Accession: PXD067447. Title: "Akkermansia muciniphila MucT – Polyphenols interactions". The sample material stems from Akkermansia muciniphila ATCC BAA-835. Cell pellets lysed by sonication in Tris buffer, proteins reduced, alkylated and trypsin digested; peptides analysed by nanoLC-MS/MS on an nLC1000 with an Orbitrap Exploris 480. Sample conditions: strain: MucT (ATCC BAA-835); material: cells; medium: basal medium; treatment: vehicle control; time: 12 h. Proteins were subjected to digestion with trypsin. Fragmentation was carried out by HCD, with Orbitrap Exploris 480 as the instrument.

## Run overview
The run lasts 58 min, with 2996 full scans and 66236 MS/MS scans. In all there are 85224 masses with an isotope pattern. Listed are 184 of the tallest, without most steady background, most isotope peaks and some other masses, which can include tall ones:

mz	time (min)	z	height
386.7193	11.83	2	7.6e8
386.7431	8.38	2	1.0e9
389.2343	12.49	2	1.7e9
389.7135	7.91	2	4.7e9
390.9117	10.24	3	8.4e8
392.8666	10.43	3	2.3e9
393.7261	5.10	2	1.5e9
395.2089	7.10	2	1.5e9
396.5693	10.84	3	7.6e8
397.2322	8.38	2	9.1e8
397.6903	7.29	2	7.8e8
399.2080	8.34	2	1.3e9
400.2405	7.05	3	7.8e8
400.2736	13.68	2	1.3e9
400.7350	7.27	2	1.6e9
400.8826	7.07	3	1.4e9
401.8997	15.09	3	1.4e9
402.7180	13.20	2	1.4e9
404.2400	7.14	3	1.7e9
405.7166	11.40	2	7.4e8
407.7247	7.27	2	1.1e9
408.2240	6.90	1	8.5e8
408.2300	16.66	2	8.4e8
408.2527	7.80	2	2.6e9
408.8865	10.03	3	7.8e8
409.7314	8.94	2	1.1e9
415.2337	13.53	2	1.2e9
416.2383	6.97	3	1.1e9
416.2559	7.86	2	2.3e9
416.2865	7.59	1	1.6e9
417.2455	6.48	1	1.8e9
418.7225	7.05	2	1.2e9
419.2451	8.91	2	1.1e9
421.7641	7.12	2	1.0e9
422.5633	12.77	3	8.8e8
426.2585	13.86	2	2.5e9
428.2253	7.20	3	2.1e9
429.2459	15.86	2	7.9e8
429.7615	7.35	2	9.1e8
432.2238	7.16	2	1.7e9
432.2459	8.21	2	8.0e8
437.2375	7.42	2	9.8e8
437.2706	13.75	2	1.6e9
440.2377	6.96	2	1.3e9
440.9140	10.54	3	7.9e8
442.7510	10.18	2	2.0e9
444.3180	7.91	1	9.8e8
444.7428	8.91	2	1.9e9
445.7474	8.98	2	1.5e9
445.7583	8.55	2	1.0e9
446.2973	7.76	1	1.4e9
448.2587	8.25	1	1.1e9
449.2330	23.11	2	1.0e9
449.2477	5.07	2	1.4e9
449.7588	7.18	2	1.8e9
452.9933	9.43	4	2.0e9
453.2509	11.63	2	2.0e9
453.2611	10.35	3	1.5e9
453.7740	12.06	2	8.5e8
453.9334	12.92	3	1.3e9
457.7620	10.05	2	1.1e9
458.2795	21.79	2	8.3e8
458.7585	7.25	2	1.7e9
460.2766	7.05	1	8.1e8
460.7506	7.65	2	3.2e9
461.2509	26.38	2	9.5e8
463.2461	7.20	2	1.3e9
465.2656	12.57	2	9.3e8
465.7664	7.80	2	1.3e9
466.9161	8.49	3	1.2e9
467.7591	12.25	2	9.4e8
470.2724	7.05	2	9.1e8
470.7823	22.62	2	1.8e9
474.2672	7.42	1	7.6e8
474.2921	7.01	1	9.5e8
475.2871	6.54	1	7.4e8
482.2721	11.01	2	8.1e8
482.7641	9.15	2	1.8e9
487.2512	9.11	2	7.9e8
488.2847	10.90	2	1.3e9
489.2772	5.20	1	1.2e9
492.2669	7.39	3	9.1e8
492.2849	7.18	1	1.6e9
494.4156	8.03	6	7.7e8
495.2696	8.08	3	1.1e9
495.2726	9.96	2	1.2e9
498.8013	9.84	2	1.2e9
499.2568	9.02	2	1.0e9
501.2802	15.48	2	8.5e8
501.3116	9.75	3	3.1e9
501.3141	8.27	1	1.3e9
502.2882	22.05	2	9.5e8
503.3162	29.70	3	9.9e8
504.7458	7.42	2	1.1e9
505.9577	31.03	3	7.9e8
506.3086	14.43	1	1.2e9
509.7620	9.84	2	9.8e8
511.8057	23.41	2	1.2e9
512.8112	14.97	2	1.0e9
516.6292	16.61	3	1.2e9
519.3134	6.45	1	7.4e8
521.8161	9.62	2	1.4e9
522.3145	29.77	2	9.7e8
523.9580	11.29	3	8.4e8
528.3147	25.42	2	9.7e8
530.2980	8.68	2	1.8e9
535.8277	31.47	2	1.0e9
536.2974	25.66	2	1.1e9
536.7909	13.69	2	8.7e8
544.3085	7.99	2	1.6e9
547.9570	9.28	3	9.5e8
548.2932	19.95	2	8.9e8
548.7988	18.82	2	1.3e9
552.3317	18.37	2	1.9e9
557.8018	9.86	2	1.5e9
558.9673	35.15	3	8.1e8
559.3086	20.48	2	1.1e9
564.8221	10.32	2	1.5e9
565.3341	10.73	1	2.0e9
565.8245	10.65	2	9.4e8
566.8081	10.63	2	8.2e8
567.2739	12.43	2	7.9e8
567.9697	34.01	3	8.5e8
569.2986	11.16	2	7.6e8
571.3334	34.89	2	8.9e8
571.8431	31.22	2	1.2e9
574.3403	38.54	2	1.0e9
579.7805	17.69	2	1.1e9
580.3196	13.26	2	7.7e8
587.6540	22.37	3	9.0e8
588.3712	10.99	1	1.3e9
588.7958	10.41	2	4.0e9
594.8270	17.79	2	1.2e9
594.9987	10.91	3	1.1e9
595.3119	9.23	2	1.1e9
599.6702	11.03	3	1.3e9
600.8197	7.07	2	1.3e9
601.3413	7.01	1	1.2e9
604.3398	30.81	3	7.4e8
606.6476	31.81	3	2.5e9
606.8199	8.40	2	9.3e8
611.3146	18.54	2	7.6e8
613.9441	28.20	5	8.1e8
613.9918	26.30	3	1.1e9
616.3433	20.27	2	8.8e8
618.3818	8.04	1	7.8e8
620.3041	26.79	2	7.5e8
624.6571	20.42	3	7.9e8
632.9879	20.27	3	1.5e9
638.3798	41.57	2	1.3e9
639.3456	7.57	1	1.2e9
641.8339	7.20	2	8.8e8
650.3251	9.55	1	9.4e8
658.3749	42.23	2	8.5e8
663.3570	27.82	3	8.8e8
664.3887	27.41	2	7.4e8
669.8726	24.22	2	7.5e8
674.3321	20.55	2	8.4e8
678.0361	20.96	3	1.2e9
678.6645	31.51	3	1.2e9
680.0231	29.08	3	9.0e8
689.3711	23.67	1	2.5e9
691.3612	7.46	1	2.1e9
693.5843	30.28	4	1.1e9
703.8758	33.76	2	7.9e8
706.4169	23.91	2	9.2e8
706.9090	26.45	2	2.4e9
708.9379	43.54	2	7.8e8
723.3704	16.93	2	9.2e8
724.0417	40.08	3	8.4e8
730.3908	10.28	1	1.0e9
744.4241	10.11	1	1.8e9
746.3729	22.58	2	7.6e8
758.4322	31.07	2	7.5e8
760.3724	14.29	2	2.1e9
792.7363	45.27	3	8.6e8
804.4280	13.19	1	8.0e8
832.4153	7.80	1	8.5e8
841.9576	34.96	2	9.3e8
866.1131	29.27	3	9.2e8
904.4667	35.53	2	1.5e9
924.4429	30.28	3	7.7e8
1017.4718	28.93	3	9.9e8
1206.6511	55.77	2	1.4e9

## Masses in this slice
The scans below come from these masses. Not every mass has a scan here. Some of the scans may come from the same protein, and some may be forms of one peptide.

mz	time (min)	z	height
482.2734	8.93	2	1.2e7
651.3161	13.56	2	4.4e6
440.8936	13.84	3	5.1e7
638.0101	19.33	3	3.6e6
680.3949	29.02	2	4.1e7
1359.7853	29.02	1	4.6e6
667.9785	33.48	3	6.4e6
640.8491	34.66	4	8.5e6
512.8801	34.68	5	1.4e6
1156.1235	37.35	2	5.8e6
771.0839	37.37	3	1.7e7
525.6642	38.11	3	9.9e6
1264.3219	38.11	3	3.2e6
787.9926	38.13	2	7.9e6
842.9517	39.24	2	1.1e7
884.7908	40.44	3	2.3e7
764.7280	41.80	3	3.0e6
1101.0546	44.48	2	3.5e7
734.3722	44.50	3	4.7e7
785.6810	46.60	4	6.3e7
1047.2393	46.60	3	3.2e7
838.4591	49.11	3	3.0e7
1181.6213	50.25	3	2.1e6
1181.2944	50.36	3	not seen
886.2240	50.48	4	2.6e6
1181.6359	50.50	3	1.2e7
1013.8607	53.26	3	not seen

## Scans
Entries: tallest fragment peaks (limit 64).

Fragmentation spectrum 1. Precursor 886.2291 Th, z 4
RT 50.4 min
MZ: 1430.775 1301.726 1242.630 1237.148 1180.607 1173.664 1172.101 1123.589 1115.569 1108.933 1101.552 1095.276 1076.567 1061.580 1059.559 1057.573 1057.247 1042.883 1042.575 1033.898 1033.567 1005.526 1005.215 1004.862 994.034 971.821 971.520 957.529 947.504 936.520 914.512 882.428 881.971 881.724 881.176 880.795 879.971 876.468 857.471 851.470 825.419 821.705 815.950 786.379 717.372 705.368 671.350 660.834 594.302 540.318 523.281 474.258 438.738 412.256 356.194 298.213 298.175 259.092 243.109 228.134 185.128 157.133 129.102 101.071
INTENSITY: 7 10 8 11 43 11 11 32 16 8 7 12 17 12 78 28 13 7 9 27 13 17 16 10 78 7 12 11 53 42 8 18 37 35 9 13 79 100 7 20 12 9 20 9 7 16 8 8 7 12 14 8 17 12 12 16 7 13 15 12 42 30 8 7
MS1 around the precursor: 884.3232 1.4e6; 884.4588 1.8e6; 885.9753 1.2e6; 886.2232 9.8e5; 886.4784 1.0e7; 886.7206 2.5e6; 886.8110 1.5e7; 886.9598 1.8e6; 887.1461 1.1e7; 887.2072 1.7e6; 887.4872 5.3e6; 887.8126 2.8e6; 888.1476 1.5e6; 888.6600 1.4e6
Ion assignments:
y6 705.368
y27³⁺ 947.504
y29³⁺ 1004.862
b3-H2O 298.175
p-H2O⁴⁺ 881.724
p-NH3⁴⁺ 881.971
Q immonium 101.071
Assignment: TTLTLTAIAQAQKSGGLAAFIDVEHALDPQYAAR
Match confidence: tentative, 60%
Lower-ranked matches: something else [tentative, 40%]
Probable co-eluting peptide: ALLNQMDLGASLEQLLAPGKANSFR, charge 3, m/z 886.48; its peaks: b2 185.128, b3 298.213, b4 412.256, b5 540.318, y5 594.302, b6 671.350, b7 786.379, y8 876.468, y12 1301.726, y13 1430.775

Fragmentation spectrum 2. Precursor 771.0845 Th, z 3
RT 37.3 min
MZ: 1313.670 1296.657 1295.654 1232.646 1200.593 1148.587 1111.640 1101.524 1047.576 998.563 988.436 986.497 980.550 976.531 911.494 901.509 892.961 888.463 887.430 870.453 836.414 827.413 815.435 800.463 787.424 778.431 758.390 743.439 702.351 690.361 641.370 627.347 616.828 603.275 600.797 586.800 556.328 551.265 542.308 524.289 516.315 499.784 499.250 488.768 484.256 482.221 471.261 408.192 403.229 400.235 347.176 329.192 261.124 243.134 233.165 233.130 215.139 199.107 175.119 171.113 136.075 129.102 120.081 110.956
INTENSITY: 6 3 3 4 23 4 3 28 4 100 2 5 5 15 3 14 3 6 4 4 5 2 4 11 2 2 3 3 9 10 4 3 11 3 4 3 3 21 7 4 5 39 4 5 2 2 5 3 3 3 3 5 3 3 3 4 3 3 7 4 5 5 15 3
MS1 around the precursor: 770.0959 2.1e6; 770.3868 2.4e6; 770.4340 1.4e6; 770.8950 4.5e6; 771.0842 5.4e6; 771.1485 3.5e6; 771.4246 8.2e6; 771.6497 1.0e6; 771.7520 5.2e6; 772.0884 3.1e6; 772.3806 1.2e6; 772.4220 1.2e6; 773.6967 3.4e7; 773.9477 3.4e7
Ion assignments:
y1 175.119
y3 403.229
y4 516.315
y6 743.439
y7 800.463
y8 901.509
y9 998.563
y9²⁺ 499.784
y10 1111.640
y10²⁺ 556.328
b2 171.113
b5 499.250
b6 627.347
b7 758.390
b8 887.430
b9 986.497
b10 1101.524
b10²⁺ 551.265
b11 1200.593
b11²⁺ 600.797
b12 1313.670
y9-H2O 980.550
b5-NH3 482.221
b12-NH3 1296.657
int. PT 199.107
Assignment: LGDNVKMEVDVIPTGNLLIDR
Match confidence: firm, 99%
Lower-ranked matches: -
Probable co-eluting peptide: EISKETVTPYFIEYFGQAPTHVAAAPGR, charge 4, m/z 770.65; its peaks: b2 243.134, y3 329.192, y6 542.308, y7 641.370, y8 778.431, b7 787.424, b8 888.463, y10 976.531, y11 1047.576, b10 1148.587, y13 1232.646, b11 1295.654

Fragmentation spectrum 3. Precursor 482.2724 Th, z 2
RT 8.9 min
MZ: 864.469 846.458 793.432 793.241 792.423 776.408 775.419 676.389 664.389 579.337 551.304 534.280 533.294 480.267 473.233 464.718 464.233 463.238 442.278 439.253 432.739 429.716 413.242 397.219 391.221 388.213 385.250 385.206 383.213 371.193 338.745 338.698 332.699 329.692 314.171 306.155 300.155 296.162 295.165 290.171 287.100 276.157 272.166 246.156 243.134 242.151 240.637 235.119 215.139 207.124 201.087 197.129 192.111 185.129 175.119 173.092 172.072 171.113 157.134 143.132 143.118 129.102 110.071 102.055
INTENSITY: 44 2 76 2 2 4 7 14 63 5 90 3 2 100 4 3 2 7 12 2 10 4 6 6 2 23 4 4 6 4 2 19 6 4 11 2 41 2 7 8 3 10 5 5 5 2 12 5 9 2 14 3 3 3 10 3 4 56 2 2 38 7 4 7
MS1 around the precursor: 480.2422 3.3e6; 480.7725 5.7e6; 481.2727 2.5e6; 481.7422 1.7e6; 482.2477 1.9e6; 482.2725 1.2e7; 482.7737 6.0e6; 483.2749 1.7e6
Ion assignments:
y1 175.119
y2 246.156
y3 383.213
y4 480.267
y4²⁺ 240.637
y5 551.304
y5²⁺ 276.157
y6 664.389
y6²⁺ 332.699
y7 793.432
y7²⁺ 397.219
y8 864.469
y8²⁺ 432.739
b2 171.113
b3 300.155
b4 413.242
y4-NH3 463.238
y5-NH3 534.280
y7-H2O 775.419
y7-NH3 776.408
y7-H2O²⁺ 388.213
y8-H2O 846.458
a2 143.118
int. IA-CO 157.134
int. AE-CO 173.092
int. IA 185.129
int. AE 201.087
int. PH-CO 207.124
int. EI-CO 215.139
int. PH 235.119
int. EI 243.134
int. AEI-H2O 296.162
int. APH 306.155
int. AEI 314.171
int. AEIA 385.206
E immonium 102.055
H immonium 110.071
Assignment: VAEIAPHAR
Match confidence: firm, 99%
Lower-ranked matches: -
Probable co-eluting peptide: NGDPHGLPR, charge 2, m/z 481.74; its peaks: b2 172.072, b3 287.100, y4 442.278, y5 579.337, y6 676.389

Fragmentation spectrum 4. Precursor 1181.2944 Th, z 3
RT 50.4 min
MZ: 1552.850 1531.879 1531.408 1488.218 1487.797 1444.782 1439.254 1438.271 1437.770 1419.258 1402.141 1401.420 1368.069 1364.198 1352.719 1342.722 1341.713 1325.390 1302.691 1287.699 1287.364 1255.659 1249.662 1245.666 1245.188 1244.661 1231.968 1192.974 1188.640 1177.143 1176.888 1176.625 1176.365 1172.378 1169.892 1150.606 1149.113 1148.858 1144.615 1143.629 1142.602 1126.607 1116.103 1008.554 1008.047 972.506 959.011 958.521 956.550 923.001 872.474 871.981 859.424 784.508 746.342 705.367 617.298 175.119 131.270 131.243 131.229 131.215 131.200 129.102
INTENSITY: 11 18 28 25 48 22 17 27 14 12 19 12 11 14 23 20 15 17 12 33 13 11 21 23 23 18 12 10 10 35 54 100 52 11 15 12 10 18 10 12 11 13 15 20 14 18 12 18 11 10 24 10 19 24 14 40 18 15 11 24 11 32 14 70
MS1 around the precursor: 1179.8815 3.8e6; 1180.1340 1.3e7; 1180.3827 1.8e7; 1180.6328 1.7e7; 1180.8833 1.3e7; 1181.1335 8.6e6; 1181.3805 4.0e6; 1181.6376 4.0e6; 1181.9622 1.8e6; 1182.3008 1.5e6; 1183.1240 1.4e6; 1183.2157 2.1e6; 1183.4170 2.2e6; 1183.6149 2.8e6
Ion assignments:
y1 175.119
y6 705.367
y26²⁺ 1364.198
b28²⁺ 1419.258
y24-H2O²⁺ 1255.659
b27-H2O²⁺ 1352.719
Assignment: TTLTLTAIAQAQKSGGLAAFIDVEHALDPQYAAR
Match confidence: tentative, 60%
Lower-ranked matches: something else [tentative, 40%]

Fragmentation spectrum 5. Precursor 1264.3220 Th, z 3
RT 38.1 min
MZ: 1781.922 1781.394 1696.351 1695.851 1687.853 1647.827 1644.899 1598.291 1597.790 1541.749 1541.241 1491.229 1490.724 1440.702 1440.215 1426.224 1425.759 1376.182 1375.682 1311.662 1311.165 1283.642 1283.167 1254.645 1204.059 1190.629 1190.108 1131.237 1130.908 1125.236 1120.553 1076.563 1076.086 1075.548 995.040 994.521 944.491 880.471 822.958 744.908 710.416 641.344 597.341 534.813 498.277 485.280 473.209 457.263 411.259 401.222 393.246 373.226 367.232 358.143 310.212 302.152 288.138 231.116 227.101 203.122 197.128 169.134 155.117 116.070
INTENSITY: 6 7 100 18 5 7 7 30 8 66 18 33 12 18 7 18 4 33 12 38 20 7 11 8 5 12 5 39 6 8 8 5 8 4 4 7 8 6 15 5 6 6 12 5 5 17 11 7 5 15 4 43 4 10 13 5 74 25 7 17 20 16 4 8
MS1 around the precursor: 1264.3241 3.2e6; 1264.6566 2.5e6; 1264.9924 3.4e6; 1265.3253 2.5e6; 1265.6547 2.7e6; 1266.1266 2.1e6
Ion assignments:
y9²⁺ 485.280
y10²⁺ 534.813
y14²⁺ 744.908
y16 1644.899
y16²⁺ 822.958
y17²⁺ 880.471
y18²⁺ 944.491
y20²⁺ 1075.548
y22²⁺ 1190.108
y25²⁺ 1311.165
y26²⁺ 1375.682
y27²⁺ 1440.215
y28²⁺ 1490.724
y29²⁺ 1541.241
y30²⁺ 1597.790
y32²⁺ 1695.851
b2 231.116
b3 288.138
b4 401.222
b5 498.277
b6 597.341
b7 710.416
a2 203.122
a4 373.226
int. MGL 302.152
int. LPV 310.212
int. GLPV 367.232
int. PVIT 411.259
int. PVITTE 641.344
y25²⁺+i 1311.662
y26²⁺+i 1376.182
y28²⁺+i 1491.229
y30²⁺+i 1598.291
Assignment: VMGLPVITTEEGGQTQYVQDGVSGYIVPVRNSAAVR
Match confidence: good, 90%
Lower-ranked matches: -

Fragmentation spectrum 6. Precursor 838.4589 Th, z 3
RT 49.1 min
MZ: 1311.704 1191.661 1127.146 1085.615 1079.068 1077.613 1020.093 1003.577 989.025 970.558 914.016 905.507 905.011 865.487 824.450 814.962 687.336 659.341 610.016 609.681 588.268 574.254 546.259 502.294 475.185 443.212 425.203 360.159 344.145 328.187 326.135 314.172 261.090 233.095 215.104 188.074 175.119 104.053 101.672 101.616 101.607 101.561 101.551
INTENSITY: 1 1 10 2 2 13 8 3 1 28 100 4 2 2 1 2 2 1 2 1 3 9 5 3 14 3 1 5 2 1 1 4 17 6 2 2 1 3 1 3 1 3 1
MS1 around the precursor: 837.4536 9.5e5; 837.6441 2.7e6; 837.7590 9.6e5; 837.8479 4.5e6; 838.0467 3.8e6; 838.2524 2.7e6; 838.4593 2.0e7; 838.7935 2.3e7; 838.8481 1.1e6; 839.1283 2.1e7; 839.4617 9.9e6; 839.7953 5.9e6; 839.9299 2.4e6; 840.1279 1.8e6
Ion assignments:
y1 175.119
y10 1003.577
y10²⁺ 502.294
y16²⁺ 814.962
y17²⁺ 865.487
y18²⁺ 914.016
y19²⁺ 970.558
y20²⁺ 1020.093
y21²⁺ 1077.613
y22²⁺ 1127.146
y23²⁺ 1191.661
b2 261.090
b3 360.159
b4 475.185
b5 574.254
b6 687.336
y18-H2O²⁺ 905.011
y18-NH3²⁺ 905.507
a2 233.095
a5 546.259
a6 659.341
int. VD 215.104
int. VDV 314.172
int. EVD-H2O 326.135
int. DVI 328.187
int. EVD 344.145
int. EVDV 443.212
M immonium 104.053
Assignment: MEVDVIPTGNLLIDRALGVGGFAR
Match confidence: good, 90%
Lower-ranked matches: -

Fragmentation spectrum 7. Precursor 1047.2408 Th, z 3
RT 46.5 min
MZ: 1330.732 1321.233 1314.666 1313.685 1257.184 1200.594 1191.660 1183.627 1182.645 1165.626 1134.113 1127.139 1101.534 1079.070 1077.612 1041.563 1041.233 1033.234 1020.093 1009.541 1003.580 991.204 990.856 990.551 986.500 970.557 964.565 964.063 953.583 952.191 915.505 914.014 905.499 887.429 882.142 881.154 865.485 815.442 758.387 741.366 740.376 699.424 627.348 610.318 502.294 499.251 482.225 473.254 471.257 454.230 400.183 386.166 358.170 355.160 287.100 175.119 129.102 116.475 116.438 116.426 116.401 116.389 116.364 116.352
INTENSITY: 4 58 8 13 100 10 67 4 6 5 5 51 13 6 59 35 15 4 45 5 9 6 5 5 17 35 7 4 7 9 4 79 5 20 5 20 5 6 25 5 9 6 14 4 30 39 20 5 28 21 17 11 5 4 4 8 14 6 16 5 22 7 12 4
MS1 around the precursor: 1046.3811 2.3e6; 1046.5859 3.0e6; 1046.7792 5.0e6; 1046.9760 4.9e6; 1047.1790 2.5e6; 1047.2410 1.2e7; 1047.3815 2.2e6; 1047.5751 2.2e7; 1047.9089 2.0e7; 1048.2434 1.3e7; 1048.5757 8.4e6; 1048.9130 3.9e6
Relative to scan 6, the neutral mass is about 626.35 Da heavier. Shared peaks include that scan's y10²⁺, y17²⁺, y18²⁺, y19²⁺, y20²⁺, y21²⁺, y22²⁺ and y23²⁺. Moved by the same mass: that scan's b2 to 887.429 (b8 here), b3 to 986.500 (b9 here), b4 to 1101.534 (b10 here), b5 to 1200.594 (b11 here), b6 to 1313.685 (b12 here).
Ion assignments:
y1 175.119
y10 1003.580
y10²⁺ 502.294
y17²⁺ 865.485
y18²⁺ 914.014
y19²⁺ 970.557
y20²⁺ 1020.093
y21²⁺ 1077.612
y22²⁺ 1127.139
y23²⁺ 1191.660
y24²⁺ 1257.184
y25²⁺ 1321.233
y27³⁺ 952.191
y29³⁺ 1009.541
b4 400.183
b5 499.251
b6 627.348
b7 758.387
b8 887.429
b9 986.500
b10 1101.534
b11 1200.594
b12 1313.685
b22²⁺ 1182.645
y18-NH3²⁺ 905.499
b5-NH3 482.225
b6-NH3 610.318
b7-H2O 740.376
b7-NH3 741.366
a5 471.257
p-H2O³⁺ 1041.233
p-NH3³⁺ 1041.563
int. GDN 287.100
int. GDNV 386.166
int. NVKM 473.254
Assignment: LGDNVKMEVDVIPTGNLLIDRALGVGGFAR
Match confidence: good, 90%
Lower-ranked matches: -

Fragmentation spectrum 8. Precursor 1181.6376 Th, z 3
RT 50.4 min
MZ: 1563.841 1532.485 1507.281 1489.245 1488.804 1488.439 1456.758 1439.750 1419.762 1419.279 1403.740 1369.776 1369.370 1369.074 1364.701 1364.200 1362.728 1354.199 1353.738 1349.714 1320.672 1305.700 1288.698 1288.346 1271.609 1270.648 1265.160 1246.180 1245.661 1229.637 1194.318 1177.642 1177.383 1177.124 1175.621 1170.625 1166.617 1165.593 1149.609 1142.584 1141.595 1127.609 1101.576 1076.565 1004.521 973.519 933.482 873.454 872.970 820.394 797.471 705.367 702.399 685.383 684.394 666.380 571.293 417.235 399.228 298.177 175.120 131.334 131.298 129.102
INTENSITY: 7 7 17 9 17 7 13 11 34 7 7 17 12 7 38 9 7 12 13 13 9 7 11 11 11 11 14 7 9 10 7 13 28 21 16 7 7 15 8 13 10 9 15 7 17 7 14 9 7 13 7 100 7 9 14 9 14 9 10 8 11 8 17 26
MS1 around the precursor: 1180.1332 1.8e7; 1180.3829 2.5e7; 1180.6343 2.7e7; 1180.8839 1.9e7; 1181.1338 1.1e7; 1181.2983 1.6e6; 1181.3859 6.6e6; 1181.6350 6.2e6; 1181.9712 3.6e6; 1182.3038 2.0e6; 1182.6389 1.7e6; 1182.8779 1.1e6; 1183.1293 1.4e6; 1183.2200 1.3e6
Ion assignments:
y1 175.120
y6 705.367
y7 820.394
y8 933.482
y9 1004.521
y10 1141.595
y10²⁺ 571.293
y11 1270.648
y23²⁺ 1229.637
y24²⁺ 1265.160
y26²⁺ 1364.701
y28²⁺ 1456.758
y29²⁺ 1507.281
y30²⁺ 1563.841
y31³⁺ 1076.565
b4 417.235
b7 702.399
b20²⁺ 973.519
b26²⁺ 1305.700
b28²⁺ 1419.762
y25-NH3²⁺ 1320.672
b3-H2O 298.177
b4-H2O 399.228
b7-H2O 684.394
b8-H2O 797.471
b27-NH3²⁺ 1353.738
p-H2O³⁺ 1175.621
Assignment: TTLTLTAIAQAQ(+0.98)KSGGLAAFIDVEHALDPQYAAR
Match confidence: good, 85%
Lower-ranked matches: TTLTLTAIAQ(+0.98)AQKSGGLAAFIDVEHALDPQYAAR [speculative, 5%]

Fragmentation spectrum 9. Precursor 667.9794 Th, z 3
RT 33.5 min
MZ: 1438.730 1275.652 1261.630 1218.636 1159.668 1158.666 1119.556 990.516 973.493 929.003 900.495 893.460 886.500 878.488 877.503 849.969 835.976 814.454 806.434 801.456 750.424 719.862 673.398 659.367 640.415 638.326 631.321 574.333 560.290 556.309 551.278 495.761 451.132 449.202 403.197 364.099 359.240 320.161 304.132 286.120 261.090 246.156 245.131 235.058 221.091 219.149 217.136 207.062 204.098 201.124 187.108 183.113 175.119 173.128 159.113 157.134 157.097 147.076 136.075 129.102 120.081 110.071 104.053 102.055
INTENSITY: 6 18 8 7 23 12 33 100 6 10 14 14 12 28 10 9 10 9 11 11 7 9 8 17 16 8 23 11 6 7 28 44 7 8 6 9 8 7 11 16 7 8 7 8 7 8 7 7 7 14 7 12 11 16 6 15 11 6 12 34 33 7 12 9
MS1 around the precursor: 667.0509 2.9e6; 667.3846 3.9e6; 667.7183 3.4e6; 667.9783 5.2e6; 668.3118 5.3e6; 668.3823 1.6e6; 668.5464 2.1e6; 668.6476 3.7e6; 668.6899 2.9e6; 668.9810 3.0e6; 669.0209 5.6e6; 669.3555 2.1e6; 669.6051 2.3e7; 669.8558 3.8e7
Ion assignments:
y1 175.119
y2 246.156
y3 359.240
y5 659.367
y6 806.434
y7 893.460
y8 990.516
y8²⁺ 495.761
y9 1119.556
y9²⁺ 560.290
y10 1218.636
y11 1275.652
y11²⁺ 638.326
y12 1438.730
y12²⁺ 719.862
b2 201.124
b3 304.132
y8-NH3 973.493
y9-H2O²⁺ 551.278
b2-H2O 183.113
b3-H2O 286.120
a2 173.128
int. GV-CO 129.102
int. GV 157.097
int. CM-CO 207.062
int. YG 221.091
int. CM 235.058
int. ME 261.090
int. YGV 320.161
int. CME 364.099
int. EYGV 449.202
int. SCME 451.132
E immonium 102.055
M immonium 104.053
H immonium 110.071
F immonium 120.081
Y immonium 136.075
Assignment: LSCMEYGVEPSFYHLAR
Match confidence: firm, 99%
Lower-ranked matches: -
Probable co-eluting peptide: VSVGAAEKVPFIQVTNLAR, charge 3, m/z 667.05; its peaks: b2 187.108, y5 574.333, y6 673.398, y7 801.456, y10 1158.666

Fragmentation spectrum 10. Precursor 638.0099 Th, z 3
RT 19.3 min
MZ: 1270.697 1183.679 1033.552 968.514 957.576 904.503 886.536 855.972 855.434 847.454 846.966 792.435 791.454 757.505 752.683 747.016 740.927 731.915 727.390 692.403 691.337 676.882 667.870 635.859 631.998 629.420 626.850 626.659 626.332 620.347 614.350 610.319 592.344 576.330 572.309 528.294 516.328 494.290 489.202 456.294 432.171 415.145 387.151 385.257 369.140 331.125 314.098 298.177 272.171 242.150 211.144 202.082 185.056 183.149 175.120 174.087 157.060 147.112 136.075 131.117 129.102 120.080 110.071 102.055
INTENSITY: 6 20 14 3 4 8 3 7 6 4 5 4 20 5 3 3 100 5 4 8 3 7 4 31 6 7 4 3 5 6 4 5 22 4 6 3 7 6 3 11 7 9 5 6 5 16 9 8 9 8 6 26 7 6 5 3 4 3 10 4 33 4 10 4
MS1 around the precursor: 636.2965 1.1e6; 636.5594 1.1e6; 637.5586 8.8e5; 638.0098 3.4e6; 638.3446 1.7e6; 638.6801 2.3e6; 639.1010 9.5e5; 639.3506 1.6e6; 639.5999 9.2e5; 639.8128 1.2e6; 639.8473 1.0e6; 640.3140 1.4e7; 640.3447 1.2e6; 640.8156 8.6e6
Ion assignments:
y1 147.112
y5 516.328
y7 757.505
y8 886.536
y9 957.576
y11 1183.679
y11²⁺ 592.344
y12 1270.697
y12²⁺ 635.859
y13²⁺ 692.403
y14²⁺ 740.927
y15²⁺ 791.454
y16²⁺ 855.972
b2 202.082
b3 331.125
b4 432.171
y1-H2O 129.102
y12-H2O²⁺ 626.850
y14-H2O²⁺ 731.915
y16-H2O²⁺ 846.966
y16-NH3²⁺ 847.454
b2-NH3 185.056
b3-NH3 314.098
b4-NH3 415.145
a2 174.087
p-H2O³⁺ 631.998
int. PL-CO 183.149
int. PL 211.144
int. PLS 298.177
E immonium 102.055
Assignment: SNETPLSPEAEKLAAARK
Match confidence: firm, 99%
Lower-ranked matches: -

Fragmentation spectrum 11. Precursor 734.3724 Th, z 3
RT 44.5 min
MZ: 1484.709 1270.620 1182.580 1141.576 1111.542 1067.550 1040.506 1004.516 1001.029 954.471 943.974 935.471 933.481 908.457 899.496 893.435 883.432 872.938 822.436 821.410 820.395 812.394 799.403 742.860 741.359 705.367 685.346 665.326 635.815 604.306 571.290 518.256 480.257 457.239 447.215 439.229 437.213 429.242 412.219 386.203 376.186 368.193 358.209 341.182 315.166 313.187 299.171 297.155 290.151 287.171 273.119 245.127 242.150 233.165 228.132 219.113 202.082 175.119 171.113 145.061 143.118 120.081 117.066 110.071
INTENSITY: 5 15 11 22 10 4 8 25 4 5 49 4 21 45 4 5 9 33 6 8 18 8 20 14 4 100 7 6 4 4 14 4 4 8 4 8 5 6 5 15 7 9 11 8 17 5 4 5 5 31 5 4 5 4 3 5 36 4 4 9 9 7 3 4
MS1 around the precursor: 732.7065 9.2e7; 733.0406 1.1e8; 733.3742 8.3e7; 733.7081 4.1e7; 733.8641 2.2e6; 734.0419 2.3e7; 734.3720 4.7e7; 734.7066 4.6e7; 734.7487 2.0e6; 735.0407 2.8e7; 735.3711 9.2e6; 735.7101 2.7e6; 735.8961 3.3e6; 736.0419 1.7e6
Compared with scan 8, the neutral mass is about 1341.80 Da lighter. Recurring here: that scan's y1, y6, y7, y8, y9, y10 and y10²⁺.
Ion assignments:
y1 175.119
y4 480.257
y6 705.367
y7 820.395
y8 933.481
y9 1004.516
y10 1141.576
y10²⁺ 571.290
y11 1270.620
y11²⁺ 635.815
y12²⁺ 685.346
y13 1484.709
y13²⁺ 742.860
y14²⁺ 799.403
y15²⁺ 872.938
y16²⁺ 908.457
y17²⁺ 943.974
b2 145.061
b3 202.082
b4 315.166
b5 386.203
b6 457.239
b7 604.306
b4-H2O 297.155
b5-H2O 368.193
b6-H2O 439.229
a2 117.066
a4 287.171
a5 358.209
a6 429.242
int. GL-CO 143.118
int. GL 171.113
int. AF 219.113
int. GGL 228.132
int. GLA 242.150
int. AAF 290.151
int. GGLA 299.171
int. GLAA 313.187
int. FID 376.186
int. VEHA 437.213
H immonium 110.071
F immonium 120.081
Assignment: SGGLAAFIDVEHALDPQYAAR
Match confidence: firm, 99%
Lower-ranked matches: -

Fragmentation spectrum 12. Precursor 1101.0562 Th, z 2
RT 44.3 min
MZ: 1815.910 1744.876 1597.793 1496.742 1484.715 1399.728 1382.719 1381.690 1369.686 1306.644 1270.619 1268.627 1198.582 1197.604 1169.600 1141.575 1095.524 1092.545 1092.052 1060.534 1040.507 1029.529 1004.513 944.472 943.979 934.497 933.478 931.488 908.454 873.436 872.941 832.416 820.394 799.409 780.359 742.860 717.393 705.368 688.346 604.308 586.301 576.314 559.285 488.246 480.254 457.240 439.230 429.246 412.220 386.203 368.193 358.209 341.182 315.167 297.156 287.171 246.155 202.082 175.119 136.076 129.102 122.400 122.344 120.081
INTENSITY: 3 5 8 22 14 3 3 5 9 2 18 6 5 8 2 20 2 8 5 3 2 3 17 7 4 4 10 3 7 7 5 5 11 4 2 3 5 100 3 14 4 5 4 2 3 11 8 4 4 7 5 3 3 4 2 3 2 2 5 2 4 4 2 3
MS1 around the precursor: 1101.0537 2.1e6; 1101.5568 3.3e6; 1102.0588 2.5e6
The same neutral mass as scan 11, at another charge and at about the same time. The peaks in common include scan 11's y10, y11, y13, y13²⁺, y14²⁺, y15²⁺, y16²⁺ and y17²⁺.
Ion assignments:
y1 175.119
y2 246.155
y4 480.254
y6 705.368
y7 820.394
y8 933.478
y9 1004.513
y10 1141.575
y11 1270.619
y12 1369.686
y13 1484.715
y13²⁺ 742.860
y14 1597.793
y14²⁺ 799.409
y15 1744.876
y15²⁺ 872.941
y16 1815.910
y16²⁺ 908.454
y17²⁺ 943.979
b3 202.082
b4 315.167
b5 386.203
b6 457.240
b7 604.308
b8 717.393
b9 832.416
b10 931.488
b11 1060.534
b13 1268.627
b15 1496.742
y6-NH3 688.346
b4-H2O 297.156
b5-H2O 368.193
b6-H2O 439.230
b7-H2O 586.301
a4 287.171
a5 358.209
a6 429.246
a7 576.314
p-H2O²⁺ 1092.052
p-NH3²⁺ 1092.545
F immonium 120.081
Y immonium 136.076
y15²⁺+i 873.436
Assignment: SGGLAAFIDVEHALDPQYAAR
Match confidence: firm, 99%
Lower-ranked matches: -

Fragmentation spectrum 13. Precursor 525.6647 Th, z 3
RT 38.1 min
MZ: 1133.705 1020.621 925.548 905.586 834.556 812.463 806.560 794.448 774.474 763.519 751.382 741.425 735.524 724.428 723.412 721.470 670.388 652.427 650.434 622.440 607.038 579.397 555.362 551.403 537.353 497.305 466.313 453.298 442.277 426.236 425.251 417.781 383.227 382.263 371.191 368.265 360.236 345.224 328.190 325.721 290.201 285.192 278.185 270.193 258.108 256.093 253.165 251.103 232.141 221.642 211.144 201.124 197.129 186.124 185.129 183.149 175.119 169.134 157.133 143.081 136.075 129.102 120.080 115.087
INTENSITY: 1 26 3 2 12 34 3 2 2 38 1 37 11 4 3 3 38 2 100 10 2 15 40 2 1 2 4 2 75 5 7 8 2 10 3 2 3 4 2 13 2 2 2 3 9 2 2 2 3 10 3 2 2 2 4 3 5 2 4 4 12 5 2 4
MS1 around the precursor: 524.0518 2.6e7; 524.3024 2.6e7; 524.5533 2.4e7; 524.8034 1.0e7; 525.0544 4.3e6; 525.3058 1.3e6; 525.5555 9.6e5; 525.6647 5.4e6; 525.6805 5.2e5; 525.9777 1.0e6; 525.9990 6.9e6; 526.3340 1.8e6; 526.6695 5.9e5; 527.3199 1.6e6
Ion assignments:
y1 175.119
y2 232.141
y3 345.224
y4 442.277
y4²⁺ 221.642
y5 555.362
y5²⁺ 278.185
y6 670.388
y7 741.425
y8 812.463
y9 925.548
b2 270.193
b4 466.313
b5 579.397
b5²⁺ 290.201
b6 650.434
b6²⁺ 325.721
b7 763.519
b7²⁺ 382.263
b8 834.556
b8²⁺ 417.781
b9 905.586
b9²⁺ 453.298
b10 1020.621
b11 1133.705
y4-NH3 425.251
y7-H2O 723.412
y8-H2O 794.448
b2-NH3 253.165
a5 551.403
a6 622.440
a7 735.524
a8 806.560
int. AA-CO 115.087
int. AA 143.081
int. LA-CO 157.133
int. PV-CO 169.134
int. LP-CO 183.149
int. LA 185.129
int. PV 197.129
int. LP 211.144
int. AAD 258.108
int. IAAD 371.191
Assignment: LRPVLAIAADLPLGR
Match confidence: firm, 99%
Lower-ranked matches: -

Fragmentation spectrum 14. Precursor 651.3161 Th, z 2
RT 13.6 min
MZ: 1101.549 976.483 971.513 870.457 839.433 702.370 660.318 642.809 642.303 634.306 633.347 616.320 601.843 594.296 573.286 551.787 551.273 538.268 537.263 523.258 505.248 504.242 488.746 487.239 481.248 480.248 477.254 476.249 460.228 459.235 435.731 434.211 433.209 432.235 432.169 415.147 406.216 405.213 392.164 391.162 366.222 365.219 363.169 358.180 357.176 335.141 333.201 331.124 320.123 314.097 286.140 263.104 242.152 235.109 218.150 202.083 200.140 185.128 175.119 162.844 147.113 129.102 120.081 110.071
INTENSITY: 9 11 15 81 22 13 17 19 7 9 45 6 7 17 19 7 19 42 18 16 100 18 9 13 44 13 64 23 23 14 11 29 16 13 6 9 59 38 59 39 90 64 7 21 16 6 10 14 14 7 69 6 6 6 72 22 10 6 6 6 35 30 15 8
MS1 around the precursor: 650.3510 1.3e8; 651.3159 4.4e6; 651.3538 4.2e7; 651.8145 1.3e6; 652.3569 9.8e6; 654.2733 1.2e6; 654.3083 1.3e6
Against scan 10, the neutral mass is about 610.39 Da lighter. The peaks in common include that scan's b2, b3, b4 and y1. Shifted by that mass, divided by the ion's charge: that scan's y11 to 573.286 (y5 here), y12 to 660.318 (y6 here), y14²⁺ to 435.731 (y8²⁺ here).
Ion assignments:
y1 147.113
y5 573.286
y6 660.318
y8 870.457
y8²⁺ 435.731
y9 971.513
b2 202.083
b3 331.124
b4 432.169
b6 642.303
y1-H2O 129.102
y9-H2O²⁺ 477.254
b3-NH3 314.097
b4-NH3 415.147
Assignment: SNETPLSPEAEK
Match confidence: good, 95%
Lower-ranked matches: -

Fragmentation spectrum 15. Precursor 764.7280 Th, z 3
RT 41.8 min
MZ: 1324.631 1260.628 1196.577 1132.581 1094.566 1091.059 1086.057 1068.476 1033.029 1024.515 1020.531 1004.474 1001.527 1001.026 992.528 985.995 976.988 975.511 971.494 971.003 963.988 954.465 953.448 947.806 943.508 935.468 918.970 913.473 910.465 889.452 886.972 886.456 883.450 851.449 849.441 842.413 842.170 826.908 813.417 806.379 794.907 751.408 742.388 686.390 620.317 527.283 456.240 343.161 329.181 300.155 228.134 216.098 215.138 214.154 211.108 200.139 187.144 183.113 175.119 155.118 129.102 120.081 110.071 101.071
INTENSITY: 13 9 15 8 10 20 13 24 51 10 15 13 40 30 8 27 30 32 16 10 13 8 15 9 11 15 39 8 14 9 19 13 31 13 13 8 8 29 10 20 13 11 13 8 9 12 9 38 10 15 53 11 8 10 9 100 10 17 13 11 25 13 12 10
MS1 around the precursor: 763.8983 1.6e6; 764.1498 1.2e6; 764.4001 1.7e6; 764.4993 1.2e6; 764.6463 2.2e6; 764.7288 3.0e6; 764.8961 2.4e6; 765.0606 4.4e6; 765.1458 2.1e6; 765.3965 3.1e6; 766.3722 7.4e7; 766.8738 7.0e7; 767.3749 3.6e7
Ion assignments:
y1 175.119
y5 620.317
y7 806.379
y8 953.448
y9 1068.476
y10 1196.577
y11 1324.631
y14²⁺ 826.908
y15²⁺ 883.450
y16²⁺ 918.970
y17²⁺ 975.511
y18²⁺ 1033.029
b2 228.134
b3 343.161
b4 456.240
b5 527.283
y7-CH4SO 742.388
y8-CH4SO 889.452
y9-CH4SO 1004.474
y10-CH4SO 1132.581
y11-CH4SO 1260.628
y14-CH4SO²⁺ 794.907
y15-CH4SO²⁺ 851.449
y16-CH4SO²⁺ 886.972
y16-NH3²⁺ 910.465
y17-CH4SO²⁺ 943.508
y18-CH4SO²⁺ 1001.026
y18-NH3²⁺ 1024.515
b2-NH3 211.108
a2 200.139
int. SQ 216.098
int. DLA 300.155
int. LSQ 329.181
Q immonium 101.071
F immonium 120.081
y18-CH4SO²⁺+i 1001.527
Assignment: NLDLALSQIQKDFGENAIM(+15.99)R
Match confidence: firm, 99%
Lower-ranked matches: -

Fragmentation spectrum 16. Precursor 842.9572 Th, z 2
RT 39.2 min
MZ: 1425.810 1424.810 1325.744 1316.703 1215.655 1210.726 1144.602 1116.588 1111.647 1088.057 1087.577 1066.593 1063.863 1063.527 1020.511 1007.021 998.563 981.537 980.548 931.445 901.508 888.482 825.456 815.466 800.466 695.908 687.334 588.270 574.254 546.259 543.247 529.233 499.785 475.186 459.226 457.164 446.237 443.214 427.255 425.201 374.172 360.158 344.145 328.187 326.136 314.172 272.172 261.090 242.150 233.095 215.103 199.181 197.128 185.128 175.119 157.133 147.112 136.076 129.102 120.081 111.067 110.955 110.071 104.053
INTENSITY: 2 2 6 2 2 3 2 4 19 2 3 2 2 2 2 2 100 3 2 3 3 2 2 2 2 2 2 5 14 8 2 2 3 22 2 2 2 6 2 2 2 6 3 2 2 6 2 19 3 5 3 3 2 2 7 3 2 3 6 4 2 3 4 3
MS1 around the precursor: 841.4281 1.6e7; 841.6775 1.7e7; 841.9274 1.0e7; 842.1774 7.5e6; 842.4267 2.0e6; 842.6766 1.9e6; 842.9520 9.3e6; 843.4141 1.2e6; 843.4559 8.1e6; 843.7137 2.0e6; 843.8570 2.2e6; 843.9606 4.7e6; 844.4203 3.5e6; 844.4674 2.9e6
Compared with scan 2, the neutral mass is about 626.33 Da lighter. Recurring here: scan 2's y1, y7, y8, y9, y9²⁺ and y10. Moved by the same mass: that scan's b8 to 261.090 (b2 here), b9 to 360.158 (b3 here), b10 to 475.186 (b4 here), b11 to 574.254 (b5 here), b12 to 687.334 (b6 here).
Ion assignments:
y1 175.119
y7 800.466
y8 901.508
y9 998.563
y9²⁺ 499.785
y10 1111.647
y11 1210.726
y12 1325.744
y13 1424.810
b2 261.090
b3 360.158
b4 475.186
b5 574.254
b6 687.334
y9-H2O 980.548
y9-NH3 981.537
a2 233.095
a5 546.259
int. VD 215.103
int. VDV 314.172
int. EVD-H2O 326.136
int. DVI 328.187
int. EVD 344.145
int. VDVI 427.255
int. EVDV 443.214
M immonium 104.053
y13+i 1425.810
Assignment: MEVDVIPTGNLLIDR
Match confidence: good, 90%
Lower-ranked matches: -

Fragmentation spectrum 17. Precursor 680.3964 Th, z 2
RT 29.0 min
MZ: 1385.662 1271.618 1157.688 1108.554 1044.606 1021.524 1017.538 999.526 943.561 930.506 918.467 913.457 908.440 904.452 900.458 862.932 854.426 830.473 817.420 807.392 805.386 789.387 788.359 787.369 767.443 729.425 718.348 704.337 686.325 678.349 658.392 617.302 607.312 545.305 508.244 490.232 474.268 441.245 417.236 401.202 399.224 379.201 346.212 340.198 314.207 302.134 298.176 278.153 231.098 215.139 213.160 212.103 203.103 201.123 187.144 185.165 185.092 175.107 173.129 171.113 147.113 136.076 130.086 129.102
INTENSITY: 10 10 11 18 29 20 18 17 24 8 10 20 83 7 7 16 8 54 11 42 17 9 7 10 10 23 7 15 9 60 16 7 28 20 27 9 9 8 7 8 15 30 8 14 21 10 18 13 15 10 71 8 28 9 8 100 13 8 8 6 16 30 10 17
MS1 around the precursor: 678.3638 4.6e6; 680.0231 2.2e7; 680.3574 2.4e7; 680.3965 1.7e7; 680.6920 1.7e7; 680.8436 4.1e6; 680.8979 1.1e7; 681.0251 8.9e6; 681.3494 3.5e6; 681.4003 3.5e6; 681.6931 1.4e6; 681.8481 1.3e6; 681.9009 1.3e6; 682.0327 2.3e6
Ion assignments:
y1 147.113
y3 346.212
y4 474.268
y5 545.305
y6 658.392
y7 729.425
y8 830.473
y9 943.561
y10 1044.606
y11 1157.688
b2 203.103
b4 417.236
y1-H2O 129.102
y1-NH3 130.086
b2-H2O 185.092
b3-H2O 298.176
b4-H2O 399.224
a2 175.107
Assignment: TTLTLTAIAQAQK
Match confidence: firm, 99%
Lower-ranked matches: -
Probable co-eluting peptide: LVTPNKNYSITEAVETMK, charge 3, m/z 680.02; its peaks: b2 213.160, y2 278.153, b3 314.207, y3 379.201, y4 508.244, y5 607.312, y6 678.349, b7 767.443, y7 807.392, y8 908.440, b8 930.506, b9 1017.538, y9 1021.524, y10 1108.554, y11 1271.618, y12 1385.662

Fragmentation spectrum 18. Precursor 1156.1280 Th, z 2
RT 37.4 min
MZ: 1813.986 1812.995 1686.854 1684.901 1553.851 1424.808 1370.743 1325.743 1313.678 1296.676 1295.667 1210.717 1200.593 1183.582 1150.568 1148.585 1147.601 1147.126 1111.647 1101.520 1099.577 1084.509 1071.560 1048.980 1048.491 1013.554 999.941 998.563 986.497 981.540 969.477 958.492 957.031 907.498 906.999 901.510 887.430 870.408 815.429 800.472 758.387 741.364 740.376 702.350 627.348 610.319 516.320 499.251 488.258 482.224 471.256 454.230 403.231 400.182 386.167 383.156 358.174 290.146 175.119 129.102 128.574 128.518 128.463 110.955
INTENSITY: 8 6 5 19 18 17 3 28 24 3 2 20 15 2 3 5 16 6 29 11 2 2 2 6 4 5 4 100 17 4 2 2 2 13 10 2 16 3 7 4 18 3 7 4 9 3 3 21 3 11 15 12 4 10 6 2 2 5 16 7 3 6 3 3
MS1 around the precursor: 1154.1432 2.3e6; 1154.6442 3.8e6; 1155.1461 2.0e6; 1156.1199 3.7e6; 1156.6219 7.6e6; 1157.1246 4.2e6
Same neutral mass as scan 2, in a different charge state and at about the same time. Shared peaks include scan 2's b11, b12, y1, y3, y4, y8, y9 and y10.
Ion assignments:
y1 175.119
y2 290.146
y3 403.231
y4 516.320
y8 901.510
y9 998.563
y10 1111.647
y11 1210.717
y12 1325.743
y13 1424.808
y14 1553.851
y15 1684.901
y16 1812.995
y16²⁺ 906.999
y18²⁺ 1013.554
y20²⁺ 1099.577
b4 400.182
b5 499.251
b6 627.348
b7 758.387
b8 887.430
b9 986.497
b10 1101.520
b11 1200.593
b12 1313.678
y9-NH3 981.540
b4-NH3 383.156
b5-NH3 482.224
b6-NH3 610.319
b7-H2O 740.376
b7-NH3 741.364
b8-NH3 870.408
b9-NH3 969.477
b12-H2O 1295.667
a5 471.256
p-NH3²⁺ 1147.601
int. GDNV 386.167
y16²⁺+i 907.498
b12-H2O+i 1296.676
y16+i 1813.986
Assignment: LGDNVKMEVDVIPTGNLLIDR
Match confidence: good, 90%
Lower-ranked matches: -

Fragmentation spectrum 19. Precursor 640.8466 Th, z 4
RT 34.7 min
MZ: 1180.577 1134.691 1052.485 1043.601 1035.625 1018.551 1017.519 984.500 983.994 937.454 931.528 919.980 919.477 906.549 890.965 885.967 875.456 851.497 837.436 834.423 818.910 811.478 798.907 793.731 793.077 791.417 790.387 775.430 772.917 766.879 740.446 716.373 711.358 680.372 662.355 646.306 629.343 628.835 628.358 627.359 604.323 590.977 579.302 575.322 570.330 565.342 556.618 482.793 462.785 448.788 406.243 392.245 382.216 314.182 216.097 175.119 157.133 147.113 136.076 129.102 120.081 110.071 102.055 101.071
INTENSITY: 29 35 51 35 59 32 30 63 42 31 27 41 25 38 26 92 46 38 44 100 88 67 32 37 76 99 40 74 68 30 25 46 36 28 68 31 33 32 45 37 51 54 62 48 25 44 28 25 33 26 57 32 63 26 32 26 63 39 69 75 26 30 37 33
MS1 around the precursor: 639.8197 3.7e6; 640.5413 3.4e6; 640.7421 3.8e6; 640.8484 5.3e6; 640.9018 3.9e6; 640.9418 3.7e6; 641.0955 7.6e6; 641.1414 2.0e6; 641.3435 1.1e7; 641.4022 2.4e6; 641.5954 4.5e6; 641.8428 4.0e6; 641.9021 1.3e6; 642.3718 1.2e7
Ion assignments:
y1 175.119
y5 604.323
y7 790.387
y8 937.454
y9 1052.485
y10 1180.577
y12²⁺ 711.358
y14²⁺ 818.910
y15²⁺ 875.456
b5 627.359
b5²⁺ 314.182
b6 740.446
b7 811.478
b7²⁺ 406.243
b8²⁺ 462.785
b10²⁺ 570.330
y11-NH3²⁺ 646.306
y13-NH3²⁺ 766.879
b3-NH3 382.216
b8-H2O 906.549
Q immonium 101.071
E immonium 102.055
F immonium 120.081
Assignment: KRNLDLALSQIQKDFGENAIMR
Match confidence: firm, 99%
Lower-ranked matches: -

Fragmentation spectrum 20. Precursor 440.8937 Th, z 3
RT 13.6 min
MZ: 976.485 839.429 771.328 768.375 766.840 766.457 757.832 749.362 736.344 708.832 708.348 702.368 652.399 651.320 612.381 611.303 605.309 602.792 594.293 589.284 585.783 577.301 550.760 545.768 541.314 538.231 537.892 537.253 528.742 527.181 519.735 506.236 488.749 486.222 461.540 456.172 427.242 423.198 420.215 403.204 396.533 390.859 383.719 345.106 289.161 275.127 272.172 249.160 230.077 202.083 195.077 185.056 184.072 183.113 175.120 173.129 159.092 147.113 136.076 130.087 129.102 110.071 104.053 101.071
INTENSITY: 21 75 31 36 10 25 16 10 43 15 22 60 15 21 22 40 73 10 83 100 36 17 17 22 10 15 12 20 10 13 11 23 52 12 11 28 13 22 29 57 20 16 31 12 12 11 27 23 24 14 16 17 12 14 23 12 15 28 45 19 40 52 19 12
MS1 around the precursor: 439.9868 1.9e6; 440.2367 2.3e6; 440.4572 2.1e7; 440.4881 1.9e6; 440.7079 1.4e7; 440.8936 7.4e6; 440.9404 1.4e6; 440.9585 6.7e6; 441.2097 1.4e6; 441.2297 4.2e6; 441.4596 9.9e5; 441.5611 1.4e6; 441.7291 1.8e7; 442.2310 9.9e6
Ion assignments: none made
Assignment: unassigned
Some peaks fit a peptide that may have been co-isolated: INDDNPNHHLWNNR, charge 4, m/z 440.46; its peaks: y1 175.120, y2 289.161, y3 403.204, y4 589.284, y5 702.368, y6 839.429, y7 976.485

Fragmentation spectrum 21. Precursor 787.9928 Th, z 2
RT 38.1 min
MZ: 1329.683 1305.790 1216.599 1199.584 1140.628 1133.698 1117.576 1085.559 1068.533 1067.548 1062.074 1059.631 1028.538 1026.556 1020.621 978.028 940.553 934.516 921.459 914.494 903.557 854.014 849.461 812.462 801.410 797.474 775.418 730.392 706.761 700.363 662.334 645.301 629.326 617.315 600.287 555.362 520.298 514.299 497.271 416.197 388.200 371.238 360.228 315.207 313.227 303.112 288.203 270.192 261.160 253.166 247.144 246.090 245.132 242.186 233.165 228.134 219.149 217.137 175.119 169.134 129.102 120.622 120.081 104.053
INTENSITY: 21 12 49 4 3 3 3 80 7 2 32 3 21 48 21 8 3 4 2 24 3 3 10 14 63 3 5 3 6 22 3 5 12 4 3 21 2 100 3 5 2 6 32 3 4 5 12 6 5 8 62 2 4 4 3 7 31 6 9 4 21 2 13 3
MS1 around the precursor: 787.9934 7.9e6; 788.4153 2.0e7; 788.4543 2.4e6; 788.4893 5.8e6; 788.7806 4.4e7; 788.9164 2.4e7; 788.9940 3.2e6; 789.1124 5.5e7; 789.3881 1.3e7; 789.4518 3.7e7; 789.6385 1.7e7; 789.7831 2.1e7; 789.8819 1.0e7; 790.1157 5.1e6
The same neutral mass as scan 13, in a different charge state and at about the same time. Shared peaks include scan 13's b2, b10, b11, y1, y5 and y8.
Ion assignments:
y1 175.119
y5 555.362
y8 812.462
y13 1305.790
b2 270.192
b10 1020.621
b11 1133.698
b2-NH3 253.166
Assignment: LRPVLAIAADLPLGR
Match confidence: good, 90%
Lower-ranked matches: -
Probable co-eluting peptide: VFLMGNLTADPELR, charge 2, m/z 788.41; its peaks: b2 247.144, y2 288.203, b3 360.228, y4 514.299, y5 629.326, b6 662.334, y6 700.363, b7 775.418, y7 801.410, y8 914.494, y9 1028.538, y10 1085.559, y11 1216.599, y12 1329.683

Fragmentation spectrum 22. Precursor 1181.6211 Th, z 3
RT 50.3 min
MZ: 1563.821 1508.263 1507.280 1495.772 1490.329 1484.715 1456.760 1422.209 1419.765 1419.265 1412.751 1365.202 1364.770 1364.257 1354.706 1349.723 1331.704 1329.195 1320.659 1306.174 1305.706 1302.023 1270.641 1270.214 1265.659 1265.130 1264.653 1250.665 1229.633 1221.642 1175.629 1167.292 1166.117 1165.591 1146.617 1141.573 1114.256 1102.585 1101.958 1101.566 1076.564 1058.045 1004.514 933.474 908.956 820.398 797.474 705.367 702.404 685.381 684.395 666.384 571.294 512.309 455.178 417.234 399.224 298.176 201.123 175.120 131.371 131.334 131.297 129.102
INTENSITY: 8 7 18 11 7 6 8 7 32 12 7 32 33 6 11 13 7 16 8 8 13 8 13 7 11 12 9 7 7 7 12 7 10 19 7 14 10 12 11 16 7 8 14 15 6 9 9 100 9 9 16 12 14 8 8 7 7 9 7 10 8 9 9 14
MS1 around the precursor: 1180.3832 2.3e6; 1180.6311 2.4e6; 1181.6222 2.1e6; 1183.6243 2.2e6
Ion assignments: none made
Assignment: none found

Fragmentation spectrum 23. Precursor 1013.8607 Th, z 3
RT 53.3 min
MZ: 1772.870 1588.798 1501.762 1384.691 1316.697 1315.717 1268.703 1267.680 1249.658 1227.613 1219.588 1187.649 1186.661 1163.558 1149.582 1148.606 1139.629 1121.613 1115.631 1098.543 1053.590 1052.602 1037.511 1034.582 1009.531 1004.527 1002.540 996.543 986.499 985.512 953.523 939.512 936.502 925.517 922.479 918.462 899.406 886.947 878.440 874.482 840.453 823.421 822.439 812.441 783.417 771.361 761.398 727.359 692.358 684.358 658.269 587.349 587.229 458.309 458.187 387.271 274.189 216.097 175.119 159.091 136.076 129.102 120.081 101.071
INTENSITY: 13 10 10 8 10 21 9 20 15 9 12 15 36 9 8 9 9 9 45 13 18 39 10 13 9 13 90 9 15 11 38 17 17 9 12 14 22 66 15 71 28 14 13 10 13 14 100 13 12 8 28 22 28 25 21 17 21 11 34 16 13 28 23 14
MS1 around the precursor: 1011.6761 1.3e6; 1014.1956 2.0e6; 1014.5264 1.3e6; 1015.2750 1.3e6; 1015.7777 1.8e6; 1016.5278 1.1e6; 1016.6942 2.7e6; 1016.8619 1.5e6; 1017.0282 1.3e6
Ion assignments:
y1 175.119
y2 274.189
y3 387.271
y4 458.309
y5 587.349
y6 761.398
y7 874.482
y8 1002.540
y9 1115.631
y10 1186.661
y11 1315.717
y13 1501.762
y14 1588.798
y16 1772.870
y16²⁺ 886.947
b7 727.359
b8 840.453
b9 953.523
b10 1052.602
b11 1139.629
b12 1267.680
y8-NH3 985.512
y16-NH3²⁺ 878.440
y21-NH3²⁺ 1148.606
b8-H2O 822.439
b8-NH3 823.421
b9-NH3 936.502
b10-H2O 1034.582
b11-H2O 1121.613
b12-H2O 1249.658
int. SQ 216.097
int. NLDD 458.187
int. PSSGEE 587.229
Q immonium 101.071
Assignment: LGVNLDDLLVSQPSSGEEALQIC(+71.04)EALVR
Match confidence: good, 90%
Lower-ranked matches: -

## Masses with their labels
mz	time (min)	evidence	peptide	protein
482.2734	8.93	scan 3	VAEIAPHAR	Glycosyl transferase group 1 (B2UPJ8)
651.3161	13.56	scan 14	SNETPLSPEAEK	recA
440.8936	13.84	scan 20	unknown	-
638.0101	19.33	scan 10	SNETPLSPEAEKLAAARK	recA
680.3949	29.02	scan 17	TTLTLTAIAQAQK	recA
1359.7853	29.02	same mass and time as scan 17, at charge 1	TTLTLTAIAQAQK	recA
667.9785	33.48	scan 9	LSCMEYGVEPSFYHLAR	Glycosyl transferase group 1 (B2UPJ8)
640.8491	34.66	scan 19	KRNLDLALSQIQKDFGENAIMR	recA
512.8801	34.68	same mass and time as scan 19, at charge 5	KRNLDLALSQIQKDFGENAIMR	recA
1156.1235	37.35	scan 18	LGDNVKMEVDVIPTGNLLIDR	recA
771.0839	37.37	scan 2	LGDNVKMEVDVIPTGNLLIDR	recA
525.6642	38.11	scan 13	LRPVLAIAADLPLGR	Glycosyl transferase group 1 (B2UPJ8)
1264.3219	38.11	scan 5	VMGLPVITTEEGGQTQYVQDGVSGYIVPVRNSAAVR	Glycosyl transferase group 1 (B2UPJ8)
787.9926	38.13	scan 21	LRPVLAIAADLPLGR	Glycosyl transferase group 1 (B2UPJ8)
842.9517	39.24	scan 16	MEVDVIPTGNLLIDR	recA
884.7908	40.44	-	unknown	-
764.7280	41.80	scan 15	NLDLALSQIQKDFGENAIM(+15.99)R	recA
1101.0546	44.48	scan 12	SGGLAAFIDVEHALDPQYAAR	recA
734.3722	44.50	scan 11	SGGLAAFIDVEHALDPQYAAR	recA
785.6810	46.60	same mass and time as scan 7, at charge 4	LGDNVKMEVDVIPTGNLLIDRALGVGGFAR	recA
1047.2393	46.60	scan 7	LGDNVKMEVDVIPTGNLLIDRALGVGGFAR	recA
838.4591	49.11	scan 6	MEVDVIPTGNLLIDRALGVGGFAR	recA
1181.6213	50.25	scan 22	unknown	-
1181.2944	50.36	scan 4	TTLTLTAIAQAQKSGGLAAFIDVEHALDPQYAAR (uncertain)	recA, if the peptide is right
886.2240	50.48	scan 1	TTLTLTAIAQAQKSGGLAAFIDVEHALDPQYAAR (uncertain)	recA, if the peptide is right
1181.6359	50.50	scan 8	TTLTLTAIAQAQ(+0.98)KSGGLAAFIDVEHALDPQYAAR	recA
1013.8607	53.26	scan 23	LGVNLDDLLVSQPSSGEEALQIC(+71.04)EALVR	recA

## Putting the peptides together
- Scans 2, 6, 7, 8, 10, 11, 12, 14, 15, 16, 17, 18, 19 and 23: 12 peptides of Protein RecA (recA, B2UPW5). These scans cover residues 2-70 and 85-146 of its 346 residues. Scans 1 and 4 may belong here too.
- Scans 3, 5, 9, 13 and 21: 4 peptides of Glycosyl transferase group 1 (Amuc_0638, B2UPJ8). These scans cover residues 6-20, 177-202 and 298-333 of its 381 residues.